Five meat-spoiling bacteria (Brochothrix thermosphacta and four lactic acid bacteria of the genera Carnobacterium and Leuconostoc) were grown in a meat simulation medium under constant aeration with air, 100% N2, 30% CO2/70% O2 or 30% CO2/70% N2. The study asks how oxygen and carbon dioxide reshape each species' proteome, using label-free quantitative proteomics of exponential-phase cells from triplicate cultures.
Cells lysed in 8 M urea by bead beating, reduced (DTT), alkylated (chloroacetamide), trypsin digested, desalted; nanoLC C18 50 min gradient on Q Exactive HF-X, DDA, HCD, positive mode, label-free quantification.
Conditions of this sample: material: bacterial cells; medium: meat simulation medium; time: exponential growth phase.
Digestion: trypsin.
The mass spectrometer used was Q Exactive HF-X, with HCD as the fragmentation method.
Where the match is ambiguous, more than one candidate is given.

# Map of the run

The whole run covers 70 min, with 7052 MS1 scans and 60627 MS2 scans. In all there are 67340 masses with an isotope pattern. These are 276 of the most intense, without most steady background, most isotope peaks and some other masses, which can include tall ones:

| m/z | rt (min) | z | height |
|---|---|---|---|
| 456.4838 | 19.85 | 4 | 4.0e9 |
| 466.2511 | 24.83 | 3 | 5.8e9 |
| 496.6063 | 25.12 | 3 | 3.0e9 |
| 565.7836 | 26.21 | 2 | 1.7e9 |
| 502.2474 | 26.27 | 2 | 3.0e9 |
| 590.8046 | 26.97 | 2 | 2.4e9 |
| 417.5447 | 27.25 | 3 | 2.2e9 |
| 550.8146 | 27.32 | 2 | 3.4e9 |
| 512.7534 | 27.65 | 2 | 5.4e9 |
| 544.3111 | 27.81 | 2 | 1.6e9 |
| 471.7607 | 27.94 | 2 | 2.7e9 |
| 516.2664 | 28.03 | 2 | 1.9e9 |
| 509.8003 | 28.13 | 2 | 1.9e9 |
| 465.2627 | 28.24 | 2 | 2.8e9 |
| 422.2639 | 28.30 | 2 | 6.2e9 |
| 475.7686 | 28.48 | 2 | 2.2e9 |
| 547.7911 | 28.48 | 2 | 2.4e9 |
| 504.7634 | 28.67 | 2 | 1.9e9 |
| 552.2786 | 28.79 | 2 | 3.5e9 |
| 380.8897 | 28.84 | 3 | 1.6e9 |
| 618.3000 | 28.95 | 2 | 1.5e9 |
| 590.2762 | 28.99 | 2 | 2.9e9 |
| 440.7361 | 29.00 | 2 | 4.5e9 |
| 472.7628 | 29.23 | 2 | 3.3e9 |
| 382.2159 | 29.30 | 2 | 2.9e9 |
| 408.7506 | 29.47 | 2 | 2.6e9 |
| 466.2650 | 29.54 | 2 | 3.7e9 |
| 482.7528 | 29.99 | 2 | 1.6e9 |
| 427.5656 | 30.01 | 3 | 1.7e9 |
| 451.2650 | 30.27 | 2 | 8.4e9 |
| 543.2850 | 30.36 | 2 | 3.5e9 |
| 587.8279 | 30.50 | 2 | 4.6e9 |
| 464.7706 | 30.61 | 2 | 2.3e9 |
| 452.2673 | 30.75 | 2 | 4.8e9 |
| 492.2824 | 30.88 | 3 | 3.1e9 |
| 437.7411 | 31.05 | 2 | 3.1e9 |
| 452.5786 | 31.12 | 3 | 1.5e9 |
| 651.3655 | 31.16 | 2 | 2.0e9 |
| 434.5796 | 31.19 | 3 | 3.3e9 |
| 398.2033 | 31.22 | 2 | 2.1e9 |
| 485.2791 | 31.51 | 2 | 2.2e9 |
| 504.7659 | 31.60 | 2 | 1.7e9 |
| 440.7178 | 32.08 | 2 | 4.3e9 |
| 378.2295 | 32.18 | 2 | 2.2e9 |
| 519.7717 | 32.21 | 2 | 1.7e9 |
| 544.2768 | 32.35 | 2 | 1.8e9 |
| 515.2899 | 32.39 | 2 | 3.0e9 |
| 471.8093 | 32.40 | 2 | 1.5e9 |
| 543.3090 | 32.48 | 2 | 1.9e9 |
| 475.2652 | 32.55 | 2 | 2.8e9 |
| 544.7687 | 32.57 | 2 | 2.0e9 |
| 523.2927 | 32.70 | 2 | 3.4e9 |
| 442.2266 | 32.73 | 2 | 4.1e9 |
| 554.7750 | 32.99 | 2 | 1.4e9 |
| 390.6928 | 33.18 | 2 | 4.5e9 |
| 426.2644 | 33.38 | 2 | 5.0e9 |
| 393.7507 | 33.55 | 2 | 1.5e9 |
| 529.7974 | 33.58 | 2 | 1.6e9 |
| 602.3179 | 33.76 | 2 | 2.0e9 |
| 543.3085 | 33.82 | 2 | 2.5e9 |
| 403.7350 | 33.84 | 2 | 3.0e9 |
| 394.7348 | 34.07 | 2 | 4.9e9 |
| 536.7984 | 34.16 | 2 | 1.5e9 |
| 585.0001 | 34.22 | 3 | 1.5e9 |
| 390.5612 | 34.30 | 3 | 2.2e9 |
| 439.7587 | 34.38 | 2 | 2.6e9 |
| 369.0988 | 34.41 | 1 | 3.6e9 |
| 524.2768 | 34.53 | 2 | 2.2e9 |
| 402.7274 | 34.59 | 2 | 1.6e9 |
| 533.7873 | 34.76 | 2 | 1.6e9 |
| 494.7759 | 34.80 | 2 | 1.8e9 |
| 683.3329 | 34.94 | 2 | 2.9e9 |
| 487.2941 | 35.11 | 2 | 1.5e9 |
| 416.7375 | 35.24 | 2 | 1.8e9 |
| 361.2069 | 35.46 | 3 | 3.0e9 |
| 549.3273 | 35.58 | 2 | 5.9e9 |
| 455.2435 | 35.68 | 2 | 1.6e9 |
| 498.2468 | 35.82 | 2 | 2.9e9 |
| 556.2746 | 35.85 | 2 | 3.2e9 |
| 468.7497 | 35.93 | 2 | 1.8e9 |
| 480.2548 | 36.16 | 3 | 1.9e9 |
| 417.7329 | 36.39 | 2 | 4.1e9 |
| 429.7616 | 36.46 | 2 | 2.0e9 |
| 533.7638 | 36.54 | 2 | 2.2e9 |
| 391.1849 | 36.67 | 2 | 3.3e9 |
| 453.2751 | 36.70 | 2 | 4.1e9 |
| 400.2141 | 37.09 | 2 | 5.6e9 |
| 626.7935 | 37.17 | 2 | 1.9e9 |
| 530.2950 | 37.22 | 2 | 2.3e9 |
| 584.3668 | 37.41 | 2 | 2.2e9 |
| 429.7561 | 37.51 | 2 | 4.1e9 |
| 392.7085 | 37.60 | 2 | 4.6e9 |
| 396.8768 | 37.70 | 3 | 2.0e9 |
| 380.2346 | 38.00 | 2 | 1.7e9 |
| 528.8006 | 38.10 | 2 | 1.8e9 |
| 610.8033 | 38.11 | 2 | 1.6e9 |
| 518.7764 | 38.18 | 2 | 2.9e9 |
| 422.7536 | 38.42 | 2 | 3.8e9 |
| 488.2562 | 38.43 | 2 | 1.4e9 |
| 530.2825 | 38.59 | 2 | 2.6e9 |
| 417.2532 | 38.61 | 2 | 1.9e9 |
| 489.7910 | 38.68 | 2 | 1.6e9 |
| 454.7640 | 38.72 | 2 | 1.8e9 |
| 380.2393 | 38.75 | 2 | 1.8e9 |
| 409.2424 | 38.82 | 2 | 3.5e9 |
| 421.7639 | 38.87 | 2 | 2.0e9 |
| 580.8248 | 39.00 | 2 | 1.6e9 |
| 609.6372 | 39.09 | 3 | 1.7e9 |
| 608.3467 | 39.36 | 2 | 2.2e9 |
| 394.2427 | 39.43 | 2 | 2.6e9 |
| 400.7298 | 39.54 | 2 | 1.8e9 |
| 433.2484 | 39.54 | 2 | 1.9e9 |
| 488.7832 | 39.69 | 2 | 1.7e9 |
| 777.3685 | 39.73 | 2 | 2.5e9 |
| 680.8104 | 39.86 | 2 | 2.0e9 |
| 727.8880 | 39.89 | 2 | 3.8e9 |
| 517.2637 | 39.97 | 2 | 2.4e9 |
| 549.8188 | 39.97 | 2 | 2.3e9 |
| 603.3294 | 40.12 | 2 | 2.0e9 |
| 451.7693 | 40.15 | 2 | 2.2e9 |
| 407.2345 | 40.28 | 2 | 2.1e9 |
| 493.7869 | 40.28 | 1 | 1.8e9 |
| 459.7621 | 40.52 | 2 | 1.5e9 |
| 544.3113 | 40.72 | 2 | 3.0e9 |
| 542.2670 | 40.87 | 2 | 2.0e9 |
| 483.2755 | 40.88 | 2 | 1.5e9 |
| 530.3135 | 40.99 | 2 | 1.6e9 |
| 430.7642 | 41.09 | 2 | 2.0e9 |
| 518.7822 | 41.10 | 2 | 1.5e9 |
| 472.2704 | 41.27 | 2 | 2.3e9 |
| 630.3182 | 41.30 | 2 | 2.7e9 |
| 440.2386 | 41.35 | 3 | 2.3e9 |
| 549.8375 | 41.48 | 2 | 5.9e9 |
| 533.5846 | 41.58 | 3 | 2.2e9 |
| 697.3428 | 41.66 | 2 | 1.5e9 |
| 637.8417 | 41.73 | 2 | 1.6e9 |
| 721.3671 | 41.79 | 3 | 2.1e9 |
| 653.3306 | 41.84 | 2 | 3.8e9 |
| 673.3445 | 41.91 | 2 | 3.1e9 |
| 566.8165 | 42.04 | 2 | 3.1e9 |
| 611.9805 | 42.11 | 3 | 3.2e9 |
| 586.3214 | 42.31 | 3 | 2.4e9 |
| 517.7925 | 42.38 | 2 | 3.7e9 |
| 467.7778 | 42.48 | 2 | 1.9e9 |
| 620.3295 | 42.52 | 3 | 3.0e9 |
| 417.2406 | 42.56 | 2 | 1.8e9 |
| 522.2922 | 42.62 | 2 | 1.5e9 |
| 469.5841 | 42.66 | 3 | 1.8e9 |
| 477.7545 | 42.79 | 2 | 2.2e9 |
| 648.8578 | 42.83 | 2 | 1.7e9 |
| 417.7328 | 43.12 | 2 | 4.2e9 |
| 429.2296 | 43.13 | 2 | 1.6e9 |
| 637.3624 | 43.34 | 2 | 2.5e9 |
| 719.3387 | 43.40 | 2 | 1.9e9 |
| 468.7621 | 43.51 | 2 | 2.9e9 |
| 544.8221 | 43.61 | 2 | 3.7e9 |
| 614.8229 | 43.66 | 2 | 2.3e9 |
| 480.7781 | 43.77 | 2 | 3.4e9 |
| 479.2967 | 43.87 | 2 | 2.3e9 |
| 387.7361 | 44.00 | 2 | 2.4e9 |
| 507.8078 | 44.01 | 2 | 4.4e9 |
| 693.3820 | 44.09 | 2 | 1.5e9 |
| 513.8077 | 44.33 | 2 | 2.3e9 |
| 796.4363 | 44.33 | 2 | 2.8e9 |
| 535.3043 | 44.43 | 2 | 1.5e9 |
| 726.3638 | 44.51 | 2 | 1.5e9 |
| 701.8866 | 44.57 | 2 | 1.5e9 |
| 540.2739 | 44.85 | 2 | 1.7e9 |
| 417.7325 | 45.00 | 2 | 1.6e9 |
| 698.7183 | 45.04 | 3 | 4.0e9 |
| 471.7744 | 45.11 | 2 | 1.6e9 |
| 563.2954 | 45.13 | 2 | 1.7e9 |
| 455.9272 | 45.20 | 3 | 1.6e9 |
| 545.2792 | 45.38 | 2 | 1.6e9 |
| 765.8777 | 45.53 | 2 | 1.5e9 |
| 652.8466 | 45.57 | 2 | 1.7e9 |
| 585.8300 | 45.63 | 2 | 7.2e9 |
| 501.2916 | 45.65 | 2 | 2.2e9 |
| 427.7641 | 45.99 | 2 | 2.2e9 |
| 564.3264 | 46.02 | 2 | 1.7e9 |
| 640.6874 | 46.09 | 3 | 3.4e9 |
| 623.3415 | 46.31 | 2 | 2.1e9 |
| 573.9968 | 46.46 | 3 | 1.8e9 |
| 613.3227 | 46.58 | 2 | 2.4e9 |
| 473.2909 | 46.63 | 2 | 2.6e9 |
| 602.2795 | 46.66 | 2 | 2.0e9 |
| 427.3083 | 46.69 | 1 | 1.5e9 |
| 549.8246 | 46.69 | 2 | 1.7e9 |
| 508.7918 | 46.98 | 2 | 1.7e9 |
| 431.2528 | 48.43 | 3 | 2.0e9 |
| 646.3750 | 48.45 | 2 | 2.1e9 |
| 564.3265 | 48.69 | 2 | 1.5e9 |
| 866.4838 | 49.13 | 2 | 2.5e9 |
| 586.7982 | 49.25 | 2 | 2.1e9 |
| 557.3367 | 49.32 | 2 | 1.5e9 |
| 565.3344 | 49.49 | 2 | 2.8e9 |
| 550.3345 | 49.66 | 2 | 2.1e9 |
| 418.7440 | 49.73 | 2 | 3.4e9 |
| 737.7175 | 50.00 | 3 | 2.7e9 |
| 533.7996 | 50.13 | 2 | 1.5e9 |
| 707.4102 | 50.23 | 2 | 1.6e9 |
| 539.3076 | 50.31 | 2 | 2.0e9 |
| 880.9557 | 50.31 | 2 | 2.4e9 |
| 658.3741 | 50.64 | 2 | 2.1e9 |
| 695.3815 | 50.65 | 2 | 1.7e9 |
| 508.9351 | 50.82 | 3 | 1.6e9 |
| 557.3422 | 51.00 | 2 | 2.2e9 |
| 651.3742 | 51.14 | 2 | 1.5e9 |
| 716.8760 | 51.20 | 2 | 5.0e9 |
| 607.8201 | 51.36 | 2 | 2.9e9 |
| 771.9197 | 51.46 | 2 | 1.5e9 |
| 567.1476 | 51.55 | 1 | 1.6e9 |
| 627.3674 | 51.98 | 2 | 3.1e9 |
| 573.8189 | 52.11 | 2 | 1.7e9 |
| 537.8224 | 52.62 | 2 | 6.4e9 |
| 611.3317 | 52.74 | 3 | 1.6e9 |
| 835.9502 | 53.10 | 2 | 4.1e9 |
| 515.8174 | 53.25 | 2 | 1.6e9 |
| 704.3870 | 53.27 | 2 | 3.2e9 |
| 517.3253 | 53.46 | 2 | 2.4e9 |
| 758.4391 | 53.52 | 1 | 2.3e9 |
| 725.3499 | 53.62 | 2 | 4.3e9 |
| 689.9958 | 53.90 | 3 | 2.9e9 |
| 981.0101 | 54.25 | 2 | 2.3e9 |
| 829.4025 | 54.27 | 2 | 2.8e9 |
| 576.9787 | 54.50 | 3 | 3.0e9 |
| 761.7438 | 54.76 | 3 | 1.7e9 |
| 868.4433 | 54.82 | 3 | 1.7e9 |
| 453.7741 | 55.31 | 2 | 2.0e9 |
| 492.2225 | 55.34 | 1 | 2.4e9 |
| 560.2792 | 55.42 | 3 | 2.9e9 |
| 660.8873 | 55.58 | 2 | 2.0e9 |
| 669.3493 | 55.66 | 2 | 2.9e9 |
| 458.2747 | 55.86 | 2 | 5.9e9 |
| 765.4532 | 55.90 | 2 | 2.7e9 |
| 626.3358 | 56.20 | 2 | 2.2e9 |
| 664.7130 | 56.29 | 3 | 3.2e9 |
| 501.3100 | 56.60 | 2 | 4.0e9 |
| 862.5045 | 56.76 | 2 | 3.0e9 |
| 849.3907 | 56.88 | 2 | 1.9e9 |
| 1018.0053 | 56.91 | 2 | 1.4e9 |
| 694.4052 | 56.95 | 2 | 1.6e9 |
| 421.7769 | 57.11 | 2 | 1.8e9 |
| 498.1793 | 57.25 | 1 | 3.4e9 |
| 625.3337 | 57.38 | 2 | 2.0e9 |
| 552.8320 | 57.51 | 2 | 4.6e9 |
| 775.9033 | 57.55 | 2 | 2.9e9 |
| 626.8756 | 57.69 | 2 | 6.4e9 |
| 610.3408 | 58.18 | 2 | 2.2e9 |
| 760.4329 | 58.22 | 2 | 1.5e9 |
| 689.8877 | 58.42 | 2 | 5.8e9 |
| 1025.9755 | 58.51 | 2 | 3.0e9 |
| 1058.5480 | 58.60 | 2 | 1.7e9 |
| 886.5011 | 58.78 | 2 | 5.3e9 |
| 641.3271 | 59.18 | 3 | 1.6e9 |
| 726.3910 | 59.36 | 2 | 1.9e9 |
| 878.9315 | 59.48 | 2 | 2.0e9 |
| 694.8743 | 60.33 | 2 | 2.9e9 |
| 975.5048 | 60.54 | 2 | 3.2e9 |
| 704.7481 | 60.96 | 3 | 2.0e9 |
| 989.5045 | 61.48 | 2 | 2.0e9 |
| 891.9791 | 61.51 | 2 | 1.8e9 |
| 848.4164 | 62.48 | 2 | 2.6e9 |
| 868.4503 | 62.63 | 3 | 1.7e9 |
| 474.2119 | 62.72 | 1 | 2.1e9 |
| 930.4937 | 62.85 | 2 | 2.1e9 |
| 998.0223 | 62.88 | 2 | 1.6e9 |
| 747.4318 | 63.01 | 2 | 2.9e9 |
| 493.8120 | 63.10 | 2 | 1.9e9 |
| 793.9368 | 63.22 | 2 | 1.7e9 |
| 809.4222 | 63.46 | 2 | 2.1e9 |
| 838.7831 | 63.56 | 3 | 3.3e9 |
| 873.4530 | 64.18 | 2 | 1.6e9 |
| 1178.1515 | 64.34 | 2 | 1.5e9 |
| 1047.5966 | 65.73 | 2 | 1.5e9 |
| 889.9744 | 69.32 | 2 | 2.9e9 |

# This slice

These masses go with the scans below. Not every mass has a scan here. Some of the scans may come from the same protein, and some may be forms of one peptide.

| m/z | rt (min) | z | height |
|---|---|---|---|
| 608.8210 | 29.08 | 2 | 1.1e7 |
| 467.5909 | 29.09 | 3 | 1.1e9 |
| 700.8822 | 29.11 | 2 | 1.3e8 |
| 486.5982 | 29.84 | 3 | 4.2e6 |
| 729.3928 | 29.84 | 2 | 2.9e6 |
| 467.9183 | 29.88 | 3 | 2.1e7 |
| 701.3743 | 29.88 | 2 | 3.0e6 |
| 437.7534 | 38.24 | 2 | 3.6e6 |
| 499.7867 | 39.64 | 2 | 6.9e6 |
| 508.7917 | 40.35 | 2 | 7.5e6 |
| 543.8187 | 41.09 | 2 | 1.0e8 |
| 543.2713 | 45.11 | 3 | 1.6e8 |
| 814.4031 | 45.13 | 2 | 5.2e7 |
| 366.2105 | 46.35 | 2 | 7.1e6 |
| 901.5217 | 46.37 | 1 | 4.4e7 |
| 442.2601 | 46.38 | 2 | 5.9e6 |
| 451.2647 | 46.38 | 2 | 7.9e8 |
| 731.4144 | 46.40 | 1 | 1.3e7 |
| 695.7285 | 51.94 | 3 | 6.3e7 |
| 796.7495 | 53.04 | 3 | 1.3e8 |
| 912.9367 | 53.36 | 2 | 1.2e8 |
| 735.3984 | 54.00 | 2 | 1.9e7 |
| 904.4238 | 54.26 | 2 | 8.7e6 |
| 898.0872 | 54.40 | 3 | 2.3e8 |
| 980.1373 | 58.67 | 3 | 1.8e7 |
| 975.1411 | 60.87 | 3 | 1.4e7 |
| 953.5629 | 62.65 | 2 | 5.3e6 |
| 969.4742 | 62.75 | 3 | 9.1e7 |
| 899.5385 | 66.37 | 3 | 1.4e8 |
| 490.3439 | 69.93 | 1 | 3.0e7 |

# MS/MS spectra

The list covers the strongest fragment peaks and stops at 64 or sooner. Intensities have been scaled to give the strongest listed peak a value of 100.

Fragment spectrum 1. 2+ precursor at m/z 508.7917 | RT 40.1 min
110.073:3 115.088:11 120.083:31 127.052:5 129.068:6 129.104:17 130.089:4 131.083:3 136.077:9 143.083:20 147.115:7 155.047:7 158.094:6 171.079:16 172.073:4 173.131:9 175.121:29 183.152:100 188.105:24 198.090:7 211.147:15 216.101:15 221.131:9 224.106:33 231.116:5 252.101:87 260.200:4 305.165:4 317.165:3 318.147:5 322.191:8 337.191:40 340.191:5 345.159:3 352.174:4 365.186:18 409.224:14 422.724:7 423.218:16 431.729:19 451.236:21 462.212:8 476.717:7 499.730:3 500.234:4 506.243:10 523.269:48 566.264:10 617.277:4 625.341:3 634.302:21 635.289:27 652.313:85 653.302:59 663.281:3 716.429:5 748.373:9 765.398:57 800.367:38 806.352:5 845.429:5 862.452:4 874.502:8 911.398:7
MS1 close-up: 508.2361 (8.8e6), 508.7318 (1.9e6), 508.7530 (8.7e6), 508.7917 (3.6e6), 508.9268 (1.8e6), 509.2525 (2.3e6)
ID: AASADVEIIK (0.90)
Source protein: Phosphoenolpyruvate-protein phosphotransferase (ptsP, A0AB35G1P4)
Ion assignments: 143.083: b2; 129.104: y1-H2O; 115.088: a2; 874.502: y8; 147.115: y1; 716.429: y6; 130.089: y1-NH3; 260.200: y2

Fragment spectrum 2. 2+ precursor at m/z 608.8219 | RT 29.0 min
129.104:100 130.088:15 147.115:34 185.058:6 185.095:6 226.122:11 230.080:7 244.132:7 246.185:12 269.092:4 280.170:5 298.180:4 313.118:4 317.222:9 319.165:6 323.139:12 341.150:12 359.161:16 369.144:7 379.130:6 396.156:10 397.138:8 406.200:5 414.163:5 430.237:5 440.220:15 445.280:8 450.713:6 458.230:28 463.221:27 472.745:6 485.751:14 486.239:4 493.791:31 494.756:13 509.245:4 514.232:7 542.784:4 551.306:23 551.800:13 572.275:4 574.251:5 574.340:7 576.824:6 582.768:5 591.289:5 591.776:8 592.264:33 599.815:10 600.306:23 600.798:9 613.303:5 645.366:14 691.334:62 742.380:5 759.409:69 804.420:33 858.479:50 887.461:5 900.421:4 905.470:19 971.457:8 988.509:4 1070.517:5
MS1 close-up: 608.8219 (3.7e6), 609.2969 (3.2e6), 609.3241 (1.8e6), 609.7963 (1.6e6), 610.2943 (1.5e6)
ID: DDKVNAEQAVK (0.99)
Source protein: Phosphoenolpyruvate-protein phosphotransferase (ptsP, A0AB35G1P4)
Ion assignments: 129.104: y1-H2O; 759.409: y7; 858.479: y8; 147.115: y1; 493.791: y9++; 458.230: b4; 551.306: y10++; 600.306: parent-NH3++; 359.161: b3; 440.220: b4-H2O; 130.088: y1-NH3; 645.366: y6; 246.185: y2; 341.150: b3-H2O; 599.815: parent-H2O++; 317.222: y3; 445.280: y4; 971.457: b9; 244.132: internal DK; 450.713: b8++; 430.237: a4; 742.380: y7-NH3; 1070.517: b10; 900.421: b8; 572.275: b5

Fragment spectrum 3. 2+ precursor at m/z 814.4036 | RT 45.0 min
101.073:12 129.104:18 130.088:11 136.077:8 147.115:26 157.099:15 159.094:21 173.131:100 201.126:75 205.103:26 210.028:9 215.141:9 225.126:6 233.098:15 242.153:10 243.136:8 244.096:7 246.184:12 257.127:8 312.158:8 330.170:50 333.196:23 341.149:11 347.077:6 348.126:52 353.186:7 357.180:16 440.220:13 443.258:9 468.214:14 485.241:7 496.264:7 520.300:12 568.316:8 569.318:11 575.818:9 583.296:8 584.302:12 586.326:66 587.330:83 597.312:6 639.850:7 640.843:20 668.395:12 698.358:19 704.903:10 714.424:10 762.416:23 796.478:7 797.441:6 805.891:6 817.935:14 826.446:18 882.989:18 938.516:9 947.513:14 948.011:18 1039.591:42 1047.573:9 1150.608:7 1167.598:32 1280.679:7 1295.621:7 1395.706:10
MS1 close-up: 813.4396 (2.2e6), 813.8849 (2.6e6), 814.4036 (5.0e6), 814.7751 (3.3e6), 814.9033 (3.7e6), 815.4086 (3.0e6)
ID: TMDIGGDKNLSYWK (0.99)
Source protein: Phosphoenolpyruvate-protein phosphotransferase (ptsP, A0AB35G1P4)
Ion assignments: 348.126: b3; 1167.598: y10; 205.103: a2; 147.115: y1; 333.196: y2; 159.094: imm(W); 640.843: y11++; 698.358: y12++; 129.104: y1-H2O; 233.098: b2; 584.302: y10++; 130.088: y1-NH3; 1395.706: y12; 938.516: y7; 136.077: imm(Y); 583.296: y4; 1295.621: b12; 496.264: y3; 1280.679: y11; 805.891: parent-NH3++

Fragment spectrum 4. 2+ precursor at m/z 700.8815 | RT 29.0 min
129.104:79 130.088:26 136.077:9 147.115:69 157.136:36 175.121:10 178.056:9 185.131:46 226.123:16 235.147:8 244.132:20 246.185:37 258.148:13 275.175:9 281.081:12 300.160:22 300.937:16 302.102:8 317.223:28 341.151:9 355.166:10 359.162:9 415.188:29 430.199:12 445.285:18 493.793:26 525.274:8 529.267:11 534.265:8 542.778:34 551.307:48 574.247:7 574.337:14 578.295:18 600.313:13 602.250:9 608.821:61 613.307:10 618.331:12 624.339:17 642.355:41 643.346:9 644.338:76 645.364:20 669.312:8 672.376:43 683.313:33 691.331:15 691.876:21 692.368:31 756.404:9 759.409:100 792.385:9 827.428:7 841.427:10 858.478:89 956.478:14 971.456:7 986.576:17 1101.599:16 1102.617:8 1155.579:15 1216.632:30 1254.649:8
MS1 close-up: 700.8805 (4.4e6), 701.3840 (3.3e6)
Against scan 2, this peptide measures about 184.12 Da heavier. The two peak together, so the shorter may have broken off the longer in the ion source. The peaks in common include scan 2's y2, y3, y4, y6, y7, y8, y9++ and y10++. Moved by the same mass, divided by the ion's charge: that scan's b4 to 642.355 (b6 here), b5 to 756.404 (b7 here), b8++ to 542.778 (b10++ here), b9 to 1155.579 (b11 here), b10 to 1254.649 (b12 here).
ID: IADDKVNAEQAVK (0.99)
Source protein: Phosphoenolpyruvate-protein phosphotransferase (ptsP, A0AB35G1P4)
Ion assignments: 759.409: y7; 858.478: y8; 129.104: y1-H2O; 644.338: y12++; 147.115: y1; 608.821: y11++; 551.307: y10++; 185.131: b2; 642.355: b6; 246.185: y2; 157.136: a2; 542.778: b10++; 692.368: parent-NH3++; 1216.632: y11; 415.188: b4; 317.223: y3; 493.793: y9++; 130.088: y1-NH3; 300.160: b3; 691.876: parent-H2O++; 645.364: y6; 244.132: internal DK; 445.285: y4; 578.295: b11++; 986.576: y9; 624.339: b6-H2O; 1101.599: y10; 1155.579: b11; 956.478: b9; 600.313: y11-NH3++; 430.199: internal ADDK; 359.162: internal DDK; 756.404: b7; 534.265: b10-NH3++; 1254.649: b12; 302.102: internal ADD; 525.274: b5-H2O

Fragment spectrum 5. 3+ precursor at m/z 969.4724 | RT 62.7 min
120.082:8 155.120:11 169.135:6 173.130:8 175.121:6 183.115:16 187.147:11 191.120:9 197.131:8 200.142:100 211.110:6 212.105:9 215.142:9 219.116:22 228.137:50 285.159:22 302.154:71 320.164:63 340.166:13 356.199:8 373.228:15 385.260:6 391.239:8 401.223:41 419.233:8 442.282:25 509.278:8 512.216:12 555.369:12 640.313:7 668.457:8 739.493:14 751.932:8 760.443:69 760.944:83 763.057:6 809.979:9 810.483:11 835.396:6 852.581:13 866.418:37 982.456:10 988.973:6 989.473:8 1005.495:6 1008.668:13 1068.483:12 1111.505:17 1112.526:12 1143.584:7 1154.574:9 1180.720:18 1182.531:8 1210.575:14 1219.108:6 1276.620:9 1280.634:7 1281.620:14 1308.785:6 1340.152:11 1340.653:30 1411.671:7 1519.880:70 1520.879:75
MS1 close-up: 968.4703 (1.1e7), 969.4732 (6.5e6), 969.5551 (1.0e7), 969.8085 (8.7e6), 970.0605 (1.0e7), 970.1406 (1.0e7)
ID: NLGADEAQVFEAHLMVLSDPEMSGAFK (0.90)
Source protein: Phosphoenolpyruvate-protein phosphotransferase (ptsP, A0AB35G1P4)
Ion assignments: 200.142: a2; 228.137: b2; 866.418: y8; 1340.653: y25++ isotope; 285.159: b3; 183.115: y3++; 1068.483: y10; 1340.152: y25++; 356.199: b4; 509.278: y5; 120.082: imm(F); 1411.671: y13; 1280.634: y12; 211.110: b2-NH3
Probably mixed in: TLEEGQAVEFEVETSDR (2+), giving 175.121: y1; 215.142: b2; 982.456: y8; 1111.505: y9; 1210.575: y10; 1281.620: y11

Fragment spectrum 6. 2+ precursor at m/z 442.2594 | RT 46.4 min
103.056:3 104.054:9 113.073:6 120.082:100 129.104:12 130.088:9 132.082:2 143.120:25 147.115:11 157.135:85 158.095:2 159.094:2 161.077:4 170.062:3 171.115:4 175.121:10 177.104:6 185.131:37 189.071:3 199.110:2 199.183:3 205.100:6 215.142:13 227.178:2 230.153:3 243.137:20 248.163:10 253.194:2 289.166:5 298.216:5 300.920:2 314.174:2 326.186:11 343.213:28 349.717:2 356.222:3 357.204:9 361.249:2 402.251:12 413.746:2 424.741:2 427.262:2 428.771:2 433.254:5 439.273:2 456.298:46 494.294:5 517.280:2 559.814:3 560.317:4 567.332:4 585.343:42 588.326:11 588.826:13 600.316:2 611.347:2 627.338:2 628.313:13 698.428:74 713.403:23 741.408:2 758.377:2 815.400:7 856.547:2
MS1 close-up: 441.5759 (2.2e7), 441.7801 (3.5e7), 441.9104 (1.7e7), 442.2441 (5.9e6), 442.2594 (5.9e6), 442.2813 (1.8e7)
ID: GILT[-18.0106]DLGGR (0.35)
Source protein: Phosphoenolpyruvate-protein phosphotransferase (ptsP, A0AB35G1P4), if the peptide is right
Ion assignments: 143.120: a2; 713.403: y7; 402.251: y4; 175.121: y1; 357.204: y7++; 289.166: y3; 433.254: parent-H2O++; 171.115: b2; 158.095: y1-NH3; 600.316: y6; 413.746: y8++; 517.280: y5

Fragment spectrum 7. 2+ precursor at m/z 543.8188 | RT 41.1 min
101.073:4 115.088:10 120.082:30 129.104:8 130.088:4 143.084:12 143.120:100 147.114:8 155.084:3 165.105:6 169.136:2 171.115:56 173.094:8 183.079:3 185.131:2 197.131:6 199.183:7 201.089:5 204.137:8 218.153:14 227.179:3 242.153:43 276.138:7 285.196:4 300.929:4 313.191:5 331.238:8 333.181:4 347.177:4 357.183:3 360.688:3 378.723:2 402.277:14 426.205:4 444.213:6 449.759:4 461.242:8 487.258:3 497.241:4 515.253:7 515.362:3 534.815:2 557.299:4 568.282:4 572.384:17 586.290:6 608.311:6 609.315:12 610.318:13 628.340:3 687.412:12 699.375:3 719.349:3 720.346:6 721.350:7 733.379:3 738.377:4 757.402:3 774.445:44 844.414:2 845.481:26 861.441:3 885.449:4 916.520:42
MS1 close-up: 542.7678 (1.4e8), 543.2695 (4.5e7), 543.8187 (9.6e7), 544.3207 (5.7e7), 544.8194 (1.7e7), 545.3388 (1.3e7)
ID: GIAASN[+0.9840]GIAIAK (0.99)
Source protein: Phosphoenolpyruvate-protein phosphotransferase (ptsP, A0AB35G1P4)
Ion assignments: 143.120: a2; 171.115: b2; 774.445: y8; 242.153: b3; 916.520: y10; 845.481: y9; 572.384: y6; 218.153: y2; 402.277: y4; 687.412: y7; 143.084: internal AA; 115.088: internal AA-CO; 331.238: y3; 147.114: y1; 129.104: y1-H2O; 515.253: b6; 313.191: b4; 130.088: y1-NH3; 449.759: y10-H2O++; 285.196: a4; 497.241: b6-H2O; 357.183: internal N[+0.9840]GIA; 487.258: a6; 515.362: y5; 185.131: internal IA; 534.815: parent-H2O++; 378.723: y8-H2O++

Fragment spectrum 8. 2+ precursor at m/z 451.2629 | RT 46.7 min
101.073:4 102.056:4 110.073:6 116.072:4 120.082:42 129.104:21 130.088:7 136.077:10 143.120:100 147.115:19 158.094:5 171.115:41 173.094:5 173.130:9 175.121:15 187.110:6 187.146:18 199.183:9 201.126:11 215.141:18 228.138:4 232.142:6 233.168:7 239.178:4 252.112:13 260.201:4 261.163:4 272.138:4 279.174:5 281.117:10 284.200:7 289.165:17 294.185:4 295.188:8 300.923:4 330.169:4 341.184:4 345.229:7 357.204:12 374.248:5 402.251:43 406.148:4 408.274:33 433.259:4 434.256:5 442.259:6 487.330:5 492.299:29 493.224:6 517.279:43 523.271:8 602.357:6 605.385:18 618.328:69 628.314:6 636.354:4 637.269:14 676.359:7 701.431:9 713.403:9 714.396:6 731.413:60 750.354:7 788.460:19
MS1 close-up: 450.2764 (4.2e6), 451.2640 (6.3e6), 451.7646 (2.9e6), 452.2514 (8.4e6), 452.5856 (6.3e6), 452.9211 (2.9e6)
ID: GILTDLGGR (0.99)
Source protein: Phosphoenolpyruvate-protein phosphotransferase (ptsP, A0AB35G1P4)
Ion assignments: 143.120: a2; 618.328: y6; 731.413: y7; 402.251: y4; 517.279: y5; 171.115: b2; 215.141: internal LT; 187.146: internal LT-CO; 289.165: y3; 175.121: y1; 357.204: y7-H2O++; 713.403: y7-H2O; 284.200: b3; 442.259: parent-H2O++; 232.142: y2; 158.094: y1-NH3; 330.169: internal LTD; 228.138: internal LGG; 272.138: y3-NH3

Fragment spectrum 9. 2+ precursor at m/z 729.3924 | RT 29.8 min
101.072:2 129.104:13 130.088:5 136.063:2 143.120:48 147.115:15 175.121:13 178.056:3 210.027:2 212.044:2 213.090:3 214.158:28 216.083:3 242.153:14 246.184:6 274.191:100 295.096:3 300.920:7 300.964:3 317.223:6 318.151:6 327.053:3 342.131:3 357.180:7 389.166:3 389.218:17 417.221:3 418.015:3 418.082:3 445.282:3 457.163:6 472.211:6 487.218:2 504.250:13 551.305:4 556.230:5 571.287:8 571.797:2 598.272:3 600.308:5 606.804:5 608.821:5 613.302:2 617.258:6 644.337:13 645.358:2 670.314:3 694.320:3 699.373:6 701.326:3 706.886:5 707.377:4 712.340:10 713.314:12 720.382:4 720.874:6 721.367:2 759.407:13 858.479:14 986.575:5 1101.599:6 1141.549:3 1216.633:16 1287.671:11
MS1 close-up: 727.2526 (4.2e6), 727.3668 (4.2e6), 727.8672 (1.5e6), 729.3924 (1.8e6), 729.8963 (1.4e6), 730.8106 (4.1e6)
Relative to scan 4, this peptide measures about 57.02 Da heavier. The peaks in common include that scan's y7, y8, y9, y10, y10++, y11, y11++ and y12++. Shifted by that mass, divided by the ion's charge: scan 4's b2 to 242.153, b3 to 357.180, b4 to 472.211, b6 to 699.373, b10++ to 571.287.
ID: [+57.0215]-IADDKVNAEQAVK (0.85)
Source protein: Phosphoenolpyruvate-protein phosphotransferase (ptsP, A0AB35G1P4)
Ion assignments: 143.120: a1; 214.158: a2; 1216.633: y11; 147.115: y1; 858.479: y8; 242.153: b2; 759.407: y7; 129.104: y1-H2O; 644.337: y12++; 1287.671: y12; 571.287: b10++; 357.180: b3; 472.211: b4; 720.874: parent-NH3++; 699.373: b6; 1101.599: y10; 246.184: y2; 317.223: y3; 606.804: b11++; 130.088: y1-NH3; 600.308: b5; 986.575: y9; 608.821: y11++; 720.382: parent-H2O++; 551.305: y10++; 445.282: y4; 1141.549: b10; 645.358: y6; 101.072: imm(Q)

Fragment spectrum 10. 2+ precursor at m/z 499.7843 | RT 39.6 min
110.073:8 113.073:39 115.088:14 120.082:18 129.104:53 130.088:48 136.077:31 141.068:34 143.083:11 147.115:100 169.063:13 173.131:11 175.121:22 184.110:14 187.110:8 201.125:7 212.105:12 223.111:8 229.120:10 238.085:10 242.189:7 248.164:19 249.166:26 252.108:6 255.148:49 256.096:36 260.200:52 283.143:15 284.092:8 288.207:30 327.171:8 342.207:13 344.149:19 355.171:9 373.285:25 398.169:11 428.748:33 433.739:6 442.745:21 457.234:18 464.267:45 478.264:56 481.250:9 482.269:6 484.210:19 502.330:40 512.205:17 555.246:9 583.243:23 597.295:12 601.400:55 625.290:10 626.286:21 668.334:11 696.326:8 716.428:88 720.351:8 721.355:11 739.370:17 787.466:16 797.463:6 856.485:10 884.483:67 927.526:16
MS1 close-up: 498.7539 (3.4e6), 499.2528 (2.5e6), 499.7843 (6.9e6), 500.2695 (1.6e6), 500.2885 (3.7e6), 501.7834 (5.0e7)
Relative to scan 1, this peptide measures about 18.01 Da lighter. Shared peaks include scan 1's b2, y1, y2 and y6. Shifted by that mass: scan 1's y8 to 856.485.
ID: AAS[-18.0106]ADVEIIK (0.90)
Source protein: Phosphoenolpyruvate-protein phosphotransferase (ptsP, A0AB35G1P4)
Ion assignments: 147.115: y1; 716.428: y6; 601.400: y5; 129.104: y1-H2O; 260.200: y2; 255.148: a4; 130.088: y1-NH3; 464.267: y9++; 502.330: y4; 113.073: internal AS[-18.0106]-CO; 256.096: internal S[-18.0106]AD; 141.068: internal AS[-18.0106]; 428.748: y8++; 373.285: y3; 626.286: b7; 344.149: internal DVE; 457.234: internal DVEI; 739.370: b8; 787.466: y7; 927.526: y9; 283.143: b4; 115.088: a2; 184.110: a3; 342.207: internal VEI; 212.105: b3; 143.083: b2; 398.169: b5; 721.355: b8-H2O; 229.120: internal VE; 238.085: internal S[-18.0106]AD-H2O; 856.485: y8; 201.125: internal VE-CO; 242.189: y2-H2O

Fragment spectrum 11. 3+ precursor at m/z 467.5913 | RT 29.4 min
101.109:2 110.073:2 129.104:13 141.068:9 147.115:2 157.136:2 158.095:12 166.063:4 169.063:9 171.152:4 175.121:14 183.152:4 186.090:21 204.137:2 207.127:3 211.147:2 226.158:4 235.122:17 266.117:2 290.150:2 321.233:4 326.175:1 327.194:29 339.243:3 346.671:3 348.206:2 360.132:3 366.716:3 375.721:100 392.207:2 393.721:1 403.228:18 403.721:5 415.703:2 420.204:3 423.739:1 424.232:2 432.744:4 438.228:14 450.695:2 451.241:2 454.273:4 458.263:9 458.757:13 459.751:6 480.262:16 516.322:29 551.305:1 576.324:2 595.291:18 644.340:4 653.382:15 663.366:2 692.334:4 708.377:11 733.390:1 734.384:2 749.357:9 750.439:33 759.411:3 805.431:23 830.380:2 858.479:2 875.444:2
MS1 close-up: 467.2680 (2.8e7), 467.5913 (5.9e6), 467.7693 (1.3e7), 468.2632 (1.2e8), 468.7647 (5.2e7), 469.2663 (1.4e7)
The same neutral mass as scan 4, at another charge and at about the same time. Shared peaks include scan 4's y1, y7, y8, y10++ and y12++.
ID: IADDKVNAEQAVK (0.90)
Source protein: Phosphoenolpyruvate-protein phosphotransferase (ptsP, A0AB35G1P4)
Ion assignments: 129.104: y1-H2O; 644.340: y12++; 759.411: y7; 101.109: imm(K); 147.115: y1; 157.136: a2; 858.479: y8; 551.305: y10++

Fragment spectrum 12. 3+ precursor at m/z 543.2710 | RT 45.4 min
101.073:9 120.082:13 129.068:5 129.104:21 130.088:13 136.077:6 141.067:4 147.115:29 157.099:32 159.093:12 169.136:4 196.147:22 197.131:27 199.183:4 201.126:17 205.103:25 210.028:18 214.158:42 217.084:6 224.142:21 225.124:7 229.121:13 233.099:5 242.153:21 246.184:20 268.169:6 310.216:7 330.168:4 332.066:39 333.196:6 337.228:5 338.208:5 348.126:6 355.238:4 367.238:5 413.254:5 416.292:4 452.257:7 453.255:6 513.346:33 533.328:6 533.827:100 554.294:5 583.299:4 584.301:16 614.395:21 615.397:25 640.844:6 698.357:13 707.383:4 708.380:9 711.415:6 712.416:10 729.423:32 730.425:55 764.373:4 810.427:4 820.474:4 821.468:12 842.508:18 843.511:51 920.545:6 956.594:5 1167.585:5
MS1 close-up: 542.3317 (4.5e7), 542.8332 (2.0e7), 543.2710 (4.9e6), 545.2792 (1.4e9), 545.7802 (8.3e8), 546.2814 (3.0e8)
Same neutral mass as scan 3, at another charge and at about the same time. The peaks in common include that scan's b3, y1, y2, y4, y10, y10++, y11++ and y12++.
ID: TMDIGGDKNLSYWK (0.99)
Source protein: Phosphoenolpyruvate-protein phosphotransferase (ptsP, A0AB35G1P4)
Ion assignments: 147.115: y1; 205.103: a2; 129.104: y1-H2O; 584.301: y10++; 130.088: y1-NH3; 698.357: y12++; 159.093: imm(W); 333.196: y2; 640.844: y11++; 136.077: imm(Y); 348.126: b3; 1167.585: y10; 233.099: b2; 583.299: y4; 810.427: y6

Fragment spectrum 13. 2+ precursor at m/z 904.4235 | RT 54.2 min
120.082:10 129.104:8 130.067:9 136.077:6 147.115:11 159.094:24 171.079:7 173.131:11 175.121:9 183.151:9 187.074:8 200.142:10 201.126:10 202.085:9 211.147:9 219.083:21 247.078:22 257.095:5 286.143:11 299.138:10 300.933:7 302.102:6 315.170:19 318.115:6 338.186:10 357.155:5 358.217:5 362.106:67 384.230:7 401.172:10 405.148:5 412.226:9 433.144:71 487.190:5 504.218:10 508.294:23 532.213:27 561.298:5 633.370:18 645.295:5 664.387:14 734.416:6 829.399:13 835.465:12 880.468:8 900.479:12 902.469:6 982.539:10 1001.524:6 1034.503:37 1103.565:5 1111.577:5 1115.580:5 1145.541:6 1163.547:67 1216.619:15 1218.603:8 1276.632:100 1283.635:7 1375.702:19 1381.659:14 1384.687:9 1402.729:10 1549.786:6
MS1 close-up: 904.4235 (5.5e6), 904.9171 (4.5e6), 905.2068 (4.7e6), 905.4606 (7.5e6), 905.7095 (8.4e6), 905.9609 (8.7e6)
ID: DMDAVLEN[-17.0265]GSEGVGLYR (0.75)
Source protein: Phosphoenolpyruvate-protein phosphotransferase (ptsP, A0AB35G1P4), if the peptide is right
Ion assignments: 1276.632: y12; 433.144: b4; 362.106: b3; 1163.547: y11; 1034.503: y10; 532.213: b5; 508.294: y4; 247.078: b2; 219.083: a2; 1375.702: y13; 664.387: y6; 286.143: internal DAV; 504.218: a5; 338.186: y2; 175.121: y1; 880.468: y8; 187.074: internal DA; 318.115: internal MDA; 136.077: imm(Y); 1145.541: y11-H2O; 645.295: b6; 405.148: a4

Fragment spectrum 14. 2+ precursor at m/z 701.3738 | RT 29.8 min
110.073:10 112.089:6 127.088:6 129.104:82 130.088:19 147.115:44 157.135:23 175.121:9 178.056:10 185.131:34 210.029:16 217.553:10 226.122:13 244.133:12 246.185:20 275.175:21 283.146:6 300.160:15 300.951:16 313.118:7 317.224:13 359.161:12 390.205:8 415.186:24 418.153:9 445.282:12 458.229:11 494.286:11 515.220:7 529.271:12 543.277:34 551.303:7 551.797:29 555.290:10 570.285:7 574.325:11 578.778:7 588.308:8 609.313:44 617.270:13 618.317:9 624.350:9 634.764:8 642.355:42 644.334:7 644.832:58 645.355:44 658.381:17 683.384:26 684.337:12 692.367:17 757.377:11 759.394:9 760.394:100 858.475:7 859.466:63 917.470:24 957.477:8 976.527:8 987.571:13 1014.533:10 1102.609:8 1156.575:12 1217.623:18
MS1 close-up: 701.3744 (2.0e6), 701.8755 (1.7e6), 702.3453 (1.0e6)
Compared with scan 11, this peptide measures about 0.98 Da heavier. The peaks in common include that scan's y1. Shifted by that mass, divided by the ion's charge: that scan's y7 to 760.394, y8 to 859.466, y10++ to 551.797, y12++ to 644.832.
ID: IADDKVN[+0.9840]AEQAVK (0.99)
Source protein: Phosphoenolpyruvate-protein phosphotransferase (ptsP, A0AB35G1P4)
Ion assignments: 760.394: y7; 129.104: y1-H2O; 859.466: y8; 644.832: y12++; 645.355: y6; 609.313: y11++; 147.115: y1; 642.355: b6; 543.277: b5; 185.131: b2; 551.797: y10++; 415.186: b4; 157.135: a2; 246.185: y2; 130.088: y1-NH3; 1217.623: y11; 692.367: parent-H2O++; 300.160: b3; 317.224: y3; 987.571: y9; 359.161: internal DDK; 1156.575: b11; 445.282: y4; 244.133: internal DK; 757.377: b7; 458.229: internal DDKV; 574.325: y5; 494.286: y9++; 624.350: b6-H2O; 957.477: b9; 578.778: b11++

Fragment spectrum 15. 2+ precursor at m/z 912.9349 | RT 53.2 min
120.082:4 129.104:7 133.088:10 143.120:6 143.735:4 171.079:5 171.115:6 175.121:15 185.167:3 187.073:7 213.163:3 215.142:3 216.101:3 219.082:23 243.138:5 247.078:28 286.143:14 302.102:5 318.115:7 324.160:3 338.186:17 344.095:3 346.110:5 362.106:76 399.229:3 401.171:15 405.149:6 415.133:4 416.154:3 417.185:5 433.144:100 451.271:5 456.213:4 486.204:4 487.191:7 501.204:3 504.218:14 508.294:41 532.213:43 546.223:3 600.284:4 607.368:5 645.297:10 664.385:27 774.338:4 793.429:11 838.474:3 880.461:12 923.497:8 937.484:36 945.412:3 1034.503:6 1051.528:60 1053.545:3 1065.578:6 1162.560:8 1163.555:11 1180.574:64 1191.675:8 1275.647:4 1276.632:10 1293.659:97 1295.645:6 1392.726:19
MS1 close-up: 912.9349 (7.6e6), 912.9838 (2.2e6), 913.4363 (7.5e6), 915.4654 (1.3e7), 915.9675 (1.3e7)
ID: DMDAVLENGSEGVGLYR (0.99)
Source protein: Phosphoenolpyruvate-protein phosphotransferase (ptsP, A0AB35G1P4)
Ion assignments: 433.144: b4; 1293.659: y12; 362.106: b3; 1180.574: y11; 1051.528: y10; 532.213: b5; 508.294: y4; 937.484: y9; 247.078: b2; 664.385: y6; 219.082: a2; 1392.726: y13; 338.186: y2; 175.121: y1; 504.218: a5; 286.143: internal DAV; 880.461: y8; 793.429: y7; 1163.555: y11-NH3; 1276.632: y12-NH3; 645.297: b6; 1162.560: y11-H2O; 318.115: internal MDA; 187.073: internal DA; 405.149: a4; 143.120: internal AV-CO; 1034.503: y10-NH3; 171.115: internal AV; 607.368: y5; 451.271: y3; 243.138: internal LE; 417.185: internal MDAV; 774.338: b7; 1275.647: y12-H2O; 415.133: b4-H2O; 215.142: internal LE-CO; 399.229: internal DAVL; 185.167: internal VL-CO; 213.163: internal VL; 344.095: b3-H2O; 945.412: b9

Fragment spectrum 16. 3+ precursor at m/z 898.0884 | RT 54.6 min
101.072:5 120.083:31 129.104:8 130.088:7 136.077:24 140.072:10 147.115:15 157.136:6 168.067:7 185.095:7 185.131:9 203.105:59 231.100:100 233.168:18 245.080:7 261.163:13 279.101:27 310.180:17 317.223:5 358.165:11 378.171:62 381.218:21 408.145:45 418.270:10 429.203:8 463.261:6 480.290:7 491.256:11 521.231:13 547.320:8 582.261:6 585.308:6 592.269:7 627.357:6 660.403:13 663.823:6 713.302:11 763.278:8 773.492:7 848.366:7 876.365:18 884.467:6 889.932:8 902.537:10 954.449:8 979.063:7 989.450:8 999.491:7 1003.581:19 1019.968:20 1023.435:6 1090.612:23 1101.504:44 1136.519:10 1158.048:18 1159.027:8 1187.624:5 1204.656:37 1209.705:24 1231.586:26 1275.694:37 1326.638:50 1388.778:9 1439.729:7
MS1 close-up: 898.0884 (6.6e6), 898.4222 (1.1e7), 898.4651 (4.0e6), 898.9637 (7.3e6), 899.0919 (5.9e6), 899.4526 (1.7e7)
ID: TEFLYMESDHLPTEDEQFVAYK (0.99)
Source protein: Phosphoenolpyruvate-protein phosphotransferase (ptsP, A0AB35G1P4)
Ion assignments: 231.100: b2; 378.171: b3; 203.105: a2; 1326.638: y11; 1101.504: y18++; 120.083: imm(F); 1231.586: y20++; 136.077: imm(Y); 381.218: y3; 1019.968: y17++; 1158.048: y19++; 233.168: internal FL-CO; 310.180: y2; 147.115: y1; 261.163: internal FL; 491.256: b4; 954.449: y16++; 889.932: y15++; 129.104: y1-H2O; 1439.729: y12; 245.080: internal ED; 480.290: y4; 999.491: y8; 130.088: y1-NH3; 663.823: y11++; 884.467: y7; 463.261: y4-NH3; 627.357: y5; 101.072: imm(Q)
Probably mixed in: YDELANSTEILETGIK (2+), giving 279.101: b2; 317.223: y3; 408.145: b3; 418.270: y4; 521.231: b4; 547.320: y5; 592.269: b5; 660.403: y6; 773.492: y7; 1003.581: y9; 1023.435: b9; 1090.612: y10; 1136.519: b10; 1204.656: y11; 1275.694: y12; 1388.778: y13

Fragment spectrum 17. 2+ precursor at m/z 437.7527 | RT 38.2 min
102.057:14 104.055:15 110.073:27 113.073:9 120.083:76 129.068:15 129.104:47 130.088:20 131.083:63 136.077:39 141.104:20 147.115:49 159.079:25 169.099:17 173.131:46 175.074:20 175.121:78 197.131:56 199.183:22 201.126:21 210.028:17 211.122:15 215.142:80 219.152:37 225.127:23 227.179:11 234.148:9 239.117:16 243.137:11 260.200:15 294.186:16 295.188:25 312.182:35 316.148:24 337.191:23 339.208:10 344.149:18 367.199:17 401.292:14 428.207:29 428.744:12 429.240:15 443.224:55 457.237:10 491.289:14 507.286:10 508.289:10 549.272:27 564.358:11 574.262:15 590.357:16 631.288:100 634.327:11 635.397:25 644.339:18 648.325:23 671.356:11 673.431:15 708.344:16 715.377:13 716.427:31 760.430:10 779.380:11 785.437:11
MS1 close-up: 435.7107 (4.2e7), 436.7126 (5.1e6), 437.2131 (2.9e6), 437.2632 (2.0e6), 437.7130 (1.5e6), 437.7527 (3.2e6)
ID: no confident match

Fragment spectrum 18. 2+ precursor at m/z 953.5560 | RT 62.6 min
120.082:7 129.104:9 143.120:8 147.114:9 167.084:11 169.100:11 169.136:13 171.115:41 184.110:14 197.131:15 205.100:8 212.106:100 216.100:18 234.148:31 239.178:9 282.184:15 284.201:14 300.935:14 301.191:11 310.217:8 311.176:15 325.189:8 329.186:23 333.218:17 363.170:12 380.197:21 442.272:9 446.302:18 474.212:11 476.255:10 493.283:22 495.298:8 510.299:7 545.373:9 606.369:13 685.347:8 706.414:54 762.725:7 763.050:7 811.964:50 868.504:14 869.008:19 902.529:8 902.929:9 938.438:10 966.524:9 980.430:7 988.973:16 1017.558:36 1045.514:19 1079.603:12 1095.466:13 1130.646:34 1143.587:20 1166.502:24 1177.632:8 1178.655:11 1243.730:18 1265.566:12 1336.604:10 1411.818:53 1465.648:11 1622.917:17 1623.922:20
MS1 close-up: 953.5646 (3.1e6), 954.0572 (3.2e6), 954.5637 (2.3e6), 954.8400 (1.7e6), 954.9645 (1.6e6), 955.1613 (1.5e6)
ID: VALPNPALIDEEVVLVSK (0.99)
Source protein: Phosphoenolpyruvate-protein phosphotransferase (ptsP, A0AB35G1P4)
Ion assignments: 706.414: y13++; 1411.818: y13; 811.964: y15++; 171.115: b2; 1017.558: y9; 1130.646: y10; 234.148: y2; 493.283: internal PNPAL; 380.197: internal PNPA; 1623.922: y15 isotope; 869.008: y16++ isotope; 1243.730: y11; 446.302: y4; 333.218: y3; 1622.917: y15; 282.184: internal ALP; 284.201: b3; 868.504: y16++; 606.369: internal PNPALI; 129.104: y1-H2O; 545.373: y5; 147.114: y1; 495.298: b5; 325.189: internal LPN; 902.529: y8; 143.120: a2; 510.299: internal PALID

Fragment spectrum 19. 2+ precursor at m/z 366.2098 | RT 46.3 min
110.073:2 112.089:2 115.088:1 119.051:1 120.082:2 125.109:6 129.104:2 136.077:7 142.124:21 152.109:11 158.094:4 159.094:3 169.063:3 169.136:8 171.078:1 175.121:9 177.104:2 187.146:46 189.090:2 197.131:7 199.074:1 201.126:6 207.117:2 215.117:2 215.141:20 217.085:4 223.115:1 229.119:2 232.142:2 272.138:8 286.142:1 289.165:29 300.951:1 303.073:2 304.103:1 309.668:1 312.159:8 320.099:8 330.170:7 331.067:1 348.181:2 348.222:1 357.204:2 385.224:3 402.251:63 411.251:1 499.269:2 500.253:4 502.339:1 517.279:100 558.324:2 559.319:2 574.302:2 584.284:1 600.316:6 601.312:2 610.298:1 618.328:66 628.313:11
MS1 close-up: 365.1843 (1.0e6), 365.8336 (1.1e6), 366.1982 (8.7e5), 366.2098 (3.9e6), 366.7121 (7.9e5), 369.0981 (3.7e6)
Relative to scan 8, this peptide measures about 170.11 Da lighter. The two peak together, so the shorter may have broken off the longer in the ion source. Recurring here: that scan's y1, y2, y3, y4, y5 and y6.
ID: LTDLGGR (0.99)
Source protein: Phosphoenolpyruvate-protein phosphotransferase (ptsP, A0AB35G1P4)
Ion assignments: 517.279: y5; 618.328: y6; 402.251: y4; 187.146: a2; 289.165: y3; 215.141: b2; 175.121: y1; 312.159: b3-H2O; 272.138: y3-NH3; 330.170: b3; 197.131: b2-H2O; 201.126: internal DL-CO; 600.316: y6-H2O; 158.094: y1-NH3; 500.253: y5-NH3; 217.085: internal TD; 385.224: y4-NH3; 499.269: y5-H2O; 215.117: y2-NH3; 357.204: parent-H2O++; 232.142: y2; 189.090: internal TD-CO; 112.089: imm(R-NH3); 229.119: internal DL; 286.142: internal DLG; 199.074: internal TD-H2O; 309.668: y6++

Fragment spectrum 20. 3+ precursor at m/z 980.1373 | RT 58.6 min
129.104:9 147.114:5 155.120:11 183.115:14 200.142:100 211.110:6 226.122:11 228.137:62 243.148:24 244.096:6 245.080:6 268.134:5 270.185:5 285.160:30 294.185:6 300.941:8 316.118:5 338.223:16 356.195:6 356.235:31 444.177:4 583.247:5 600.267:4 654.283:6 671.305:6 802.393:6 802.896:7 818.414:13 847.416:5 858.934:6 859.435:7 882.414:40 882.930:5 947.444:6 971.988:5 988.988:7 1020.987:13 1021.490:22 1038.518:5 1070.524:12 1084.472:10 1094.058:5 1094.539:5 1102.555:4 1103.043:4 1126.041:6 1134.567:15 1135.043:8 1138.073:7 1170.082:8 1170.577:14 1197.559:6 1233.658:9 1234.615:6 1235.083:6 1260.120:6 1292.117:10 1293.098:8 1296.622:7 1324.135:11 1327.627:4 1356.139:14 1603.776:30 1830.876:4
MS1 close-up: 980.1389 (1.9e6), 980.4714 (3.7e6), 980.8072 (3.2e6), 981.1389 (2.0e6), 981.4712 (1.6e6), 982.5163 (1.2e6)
Compared with scan 5, this peptide measures about 31.99 Da heavier. The peaks in common include that scan's b2, b3, b4 and y3++. Shifted by that mass, divided by the ion's charge: scan 5's y25++ to 1356.139.
ID: NLGADEAQVFEAHLM[+15.9949]VLSDPEM[+15.9949]SGAFK (0.99)
Source protein: Phosphoenolpyruvate-protein phosphotransferase (ptsP, A0AB35G1P4)
Ion assignments: 200.142: a2; 228.137: b2; 882.414: y8; 285.160: b3; 1021.490: y18++ isotope; 183.115: y3++; 1356.139: y25++; 1170.577: y21++ isotope; 1020.987: y18++; 818.414: y8-CH4SO; 1070.524: y19++; 1324.135: y25-CH4SO++; 1084.472: y10; 1292.117: y23++; 129.104: y1-H2O; 1170.082: y21++; 1296.622: y12; 988.988: y18-CH4SO++; 1138.073: y21-CH4SO++; 211.110: b2-NH3; 1126.041: y20-NH3++; 654.283: b7-NH3; 294.185: y2; 245.080: internal DE; 1197.559: y11; 356.195: b4; 244.096: internal GAD; 671.305: b7; 947.444: y17++; 583.247: b6-NH3; 1038.518: y19-CH4SO++; 882.930: y16++; 316.118: internal ADE; 847.416: y15++; 268.134: b3-NH3; 147.114: y1; 444.177: internal DEAQ; 600.267: b6; 1327.627: y24++

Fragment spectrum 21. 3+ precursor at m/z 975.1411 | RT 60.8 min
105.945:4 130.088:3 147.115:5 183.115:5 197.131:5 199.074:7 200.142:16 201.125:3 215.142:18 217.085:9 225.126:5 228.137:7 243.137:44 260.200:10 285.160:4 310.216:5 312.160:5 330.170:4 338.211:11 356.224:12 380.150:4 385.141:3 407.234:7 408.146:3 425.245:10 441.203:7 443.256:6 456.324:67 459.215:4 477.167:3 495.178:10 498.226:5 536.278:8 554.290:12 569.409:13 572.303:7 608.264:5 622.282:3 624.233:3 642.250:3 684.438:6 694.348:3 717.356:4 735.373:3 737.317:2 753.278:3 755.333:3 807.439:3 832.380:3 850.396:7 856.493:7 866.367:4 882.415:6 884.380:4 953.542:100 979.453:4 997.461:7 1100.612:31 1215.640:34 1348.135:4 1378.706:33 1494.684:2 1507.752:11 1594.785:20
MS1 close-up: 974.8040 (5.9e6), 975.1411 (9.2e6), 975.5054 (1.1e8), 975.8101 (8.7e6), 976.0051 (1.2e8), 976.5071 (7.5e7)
ID: unidentified

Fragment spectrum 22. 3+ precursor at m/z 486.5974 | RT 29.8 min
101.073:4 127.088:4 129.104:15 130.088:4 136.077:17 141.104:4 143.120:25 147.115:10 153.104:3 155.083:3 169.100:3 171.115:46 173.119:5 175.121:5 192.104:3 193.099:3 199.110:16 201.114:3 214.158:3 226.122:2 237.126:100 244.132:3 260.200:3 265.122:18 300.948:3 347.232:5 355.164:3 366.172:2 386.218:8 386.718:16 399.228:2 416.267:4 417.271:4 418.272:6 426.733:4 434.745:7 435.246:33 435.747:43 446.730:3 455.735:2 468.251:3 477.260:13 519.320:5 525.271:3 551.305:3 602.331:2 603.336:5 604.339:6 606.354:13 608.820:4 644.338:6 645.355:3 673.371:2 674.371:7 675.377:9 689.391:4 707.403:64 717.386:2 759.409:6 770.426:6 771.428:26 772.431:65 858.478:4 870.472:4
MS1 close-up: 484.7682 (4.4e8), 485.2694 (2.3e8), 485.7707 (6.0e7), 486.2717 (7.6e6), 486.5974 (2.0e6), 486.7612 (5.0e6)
Same neutral mass as scan 9, in a different charge state and at about the same time. The peaks in common include that scan's y1, y7, y8, y10++, y11++ and y12++.
ID: [+57.0215]-IADDKVNAEQAVK (0.75)
Source protein: Phosphoenolpyruvate-protein phosphotransferase (ptsP, A0AB35G1P4), if the peptide is right
Ion assignments: 171.115: b1; 143.120: a1; 129.104: y1-H2O; 147.115: y1; 759.409: y7; 644.338: y12++; 101.073: imm(Q); 858.478: y8; 608.820: y11++; 130.088: y1-NH3; 214.158: a2; 551.305: y10++

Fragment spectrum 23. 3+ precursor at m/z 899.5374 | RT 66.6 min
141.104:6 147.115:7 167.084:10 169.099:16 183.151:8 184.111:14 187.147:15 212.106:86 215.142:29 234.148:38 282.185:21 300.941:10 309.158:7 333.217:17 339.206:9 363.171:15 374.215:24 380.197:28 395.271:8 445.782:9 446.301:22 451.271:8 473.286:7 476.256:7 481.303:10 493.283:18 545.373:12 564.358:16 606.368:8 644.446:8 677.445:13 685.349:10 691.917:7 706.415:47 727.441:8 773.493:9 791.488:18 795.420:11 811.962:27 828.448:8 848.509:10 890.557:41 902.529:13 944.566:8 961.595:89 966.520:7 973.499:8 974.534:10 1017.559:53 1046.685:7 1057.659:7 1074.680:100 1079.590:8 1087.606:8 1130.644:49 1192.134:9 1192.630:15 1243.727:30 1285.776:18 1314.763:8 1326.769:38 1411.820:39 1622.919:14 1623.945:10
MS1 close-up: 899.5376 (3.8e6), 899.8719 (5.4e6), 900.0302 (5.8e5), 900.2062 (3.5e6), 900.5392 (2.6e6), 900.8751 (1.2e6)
Relative to scan 18, the neutral mass is about 790.49 Da heavier. Shared peaks include scan 18's y8, y9, y10, y11, y13, y13++, y15 and y15++. Shifted by that mass: that scan's b2 to 961.595 (b9 here), b3 to 1074.680 (b10 here), b5 to 1285.776 (b12 here).
ID: ILSHLLNVALPNPALIDEEVVLVSK (0.99)
Source protein: Phosphoenolpyruvate-protein phosphotransferase (ptsP, A0AB35G1P4)
Ion assignments: 1074.680: b10; 961.595: b9; 212.106: internal PN; 1017.559: y9; 1130.644: y10; 706.415: y13++; 890.557: b8; 1411.820: y13; 234.148: y2; 1243.727: y11; 215.142: y4-NH3++; 380.197: internal PNPA; 811.962: y15++; 446.301: y4; 282.185: internal ALP; 1285.776: b12; 791.488: b7; 493.283: internal PNPAL; 333.217: y3; 169.099: internal PA; 564.358: b5; 1622.919: y15; 184.111: internal PN-CO; 677.445: b6; 902.529: y8; 545.373: y5; 481.303: b9++; 445.782: b8++; 773.493: y7; 727.441: b14++; 944.566: b9-NH3; 606.368: internal PNPALI; 395.271: internal PALI; 1314.763: y12; 644.446: y6; 451.271: b4; 691.917: b13++; 1046.685: a10; 147.115: y1; 1057.659: b10-NH3; 309.158: internal PNP; 141.104: internal PA-CO

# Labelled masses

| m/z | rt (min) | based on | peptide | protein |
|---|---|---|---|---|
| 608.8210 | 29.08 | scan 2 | DDKVNAEQAVK | ptsP |
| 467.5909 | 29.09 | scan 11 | IADDKVNAEQAVK | ptsP |
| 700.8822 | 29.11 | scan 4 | IADDKVNAEQAVK | ptsP |
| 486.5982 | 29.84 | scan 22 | [+57.0215]-IADDKVNAEQAVK (uncertain) | ptsP, if the peptide is right |
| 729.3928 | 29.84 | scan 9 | [+57.0215]-IADDKVNAEQAVK | ptsP |
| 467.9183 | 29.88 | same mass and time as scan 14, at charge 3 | IADDKVN[+0.9840]AEQAVK | ptsP |
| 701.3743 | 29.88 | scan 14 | IADDKVN[+0.9840]AEQAVK | ptsP |
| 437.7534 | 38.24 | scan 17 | not assigned | - |
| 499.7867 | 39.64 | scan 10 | AAS[-18.0106]ADVEIIK | ptsP |
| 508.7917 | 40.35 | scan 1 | AASADVEIIK | ptsP |
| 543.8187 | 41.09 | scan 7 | GIAASN[+0.9840]GIAIAK | ptsP |
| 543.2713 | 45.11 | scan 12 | TMDIGGDKNLSYWK | ptsP |
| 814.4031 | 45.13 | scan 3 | TMDIGGDKNLSYWK | ptsP |
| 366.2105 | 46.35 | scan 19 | LTDLGGR | ptsP |
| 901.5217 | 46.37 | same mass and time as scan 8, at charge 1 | GILTDLGGR | ptsP |
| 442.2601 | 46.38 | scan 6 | GILT[-18.0106]DLGGR (only a guess) | ptsP, if the peptide is right |
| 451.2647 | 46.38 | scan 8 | GILTDLGGR | ptsP |
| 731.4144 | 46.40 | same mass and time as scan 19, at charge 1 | LTDLGGR | ptsP |
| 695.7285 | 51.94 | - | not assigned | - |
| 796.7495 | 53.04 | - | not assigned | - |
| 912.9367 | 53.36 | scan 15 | DMDAVLENGSEGVGLYR | ptsP |
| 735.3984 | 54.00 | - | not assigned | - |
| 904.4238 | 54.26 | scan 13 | DMDAVLEN[-17.0265]GSEGVGLYR (uncertain) | ptsP, if the peptide is right |
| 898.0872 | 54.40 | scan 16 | TEFLYMESDHLPTEDEQFVAYK | ptsP |
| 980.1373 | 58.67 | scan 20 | NLGADEAQVFEAHLM[+15.9949]VLSDPEM[+15.9949]SGAFK | ptsP |
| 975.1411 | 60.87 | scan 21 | not assigned | - |
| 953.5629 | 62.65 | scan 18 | VALPNPALIDEEVVLVSK | ptsP |
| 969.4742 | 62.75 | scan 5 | NLGADEAQVFEAHLMVLSDPEMSGAFK | ptsP |
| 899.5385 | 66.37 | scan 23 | ILSHLLNVALPNPALIDEEVVLVSK | ptsP |
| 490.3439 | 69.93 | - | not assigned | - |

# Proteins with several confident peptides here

- Scans 1, 2, 3, 4, 5, 7, 8, 9, 10, 11, 12, 14, 15, 16, 18, 19, 20 and 23: 12 peptides of Phosphoenolpyruvate-protein phosphotransferase (ptsP, A0AB35G1P4). These scans cover residues 7-18, 50-59, 65-91, 94-106, 139-163, 180-188, 282-320 and 335-348 of its 571 residues. Scans 6, 13 and 22 may belong here too.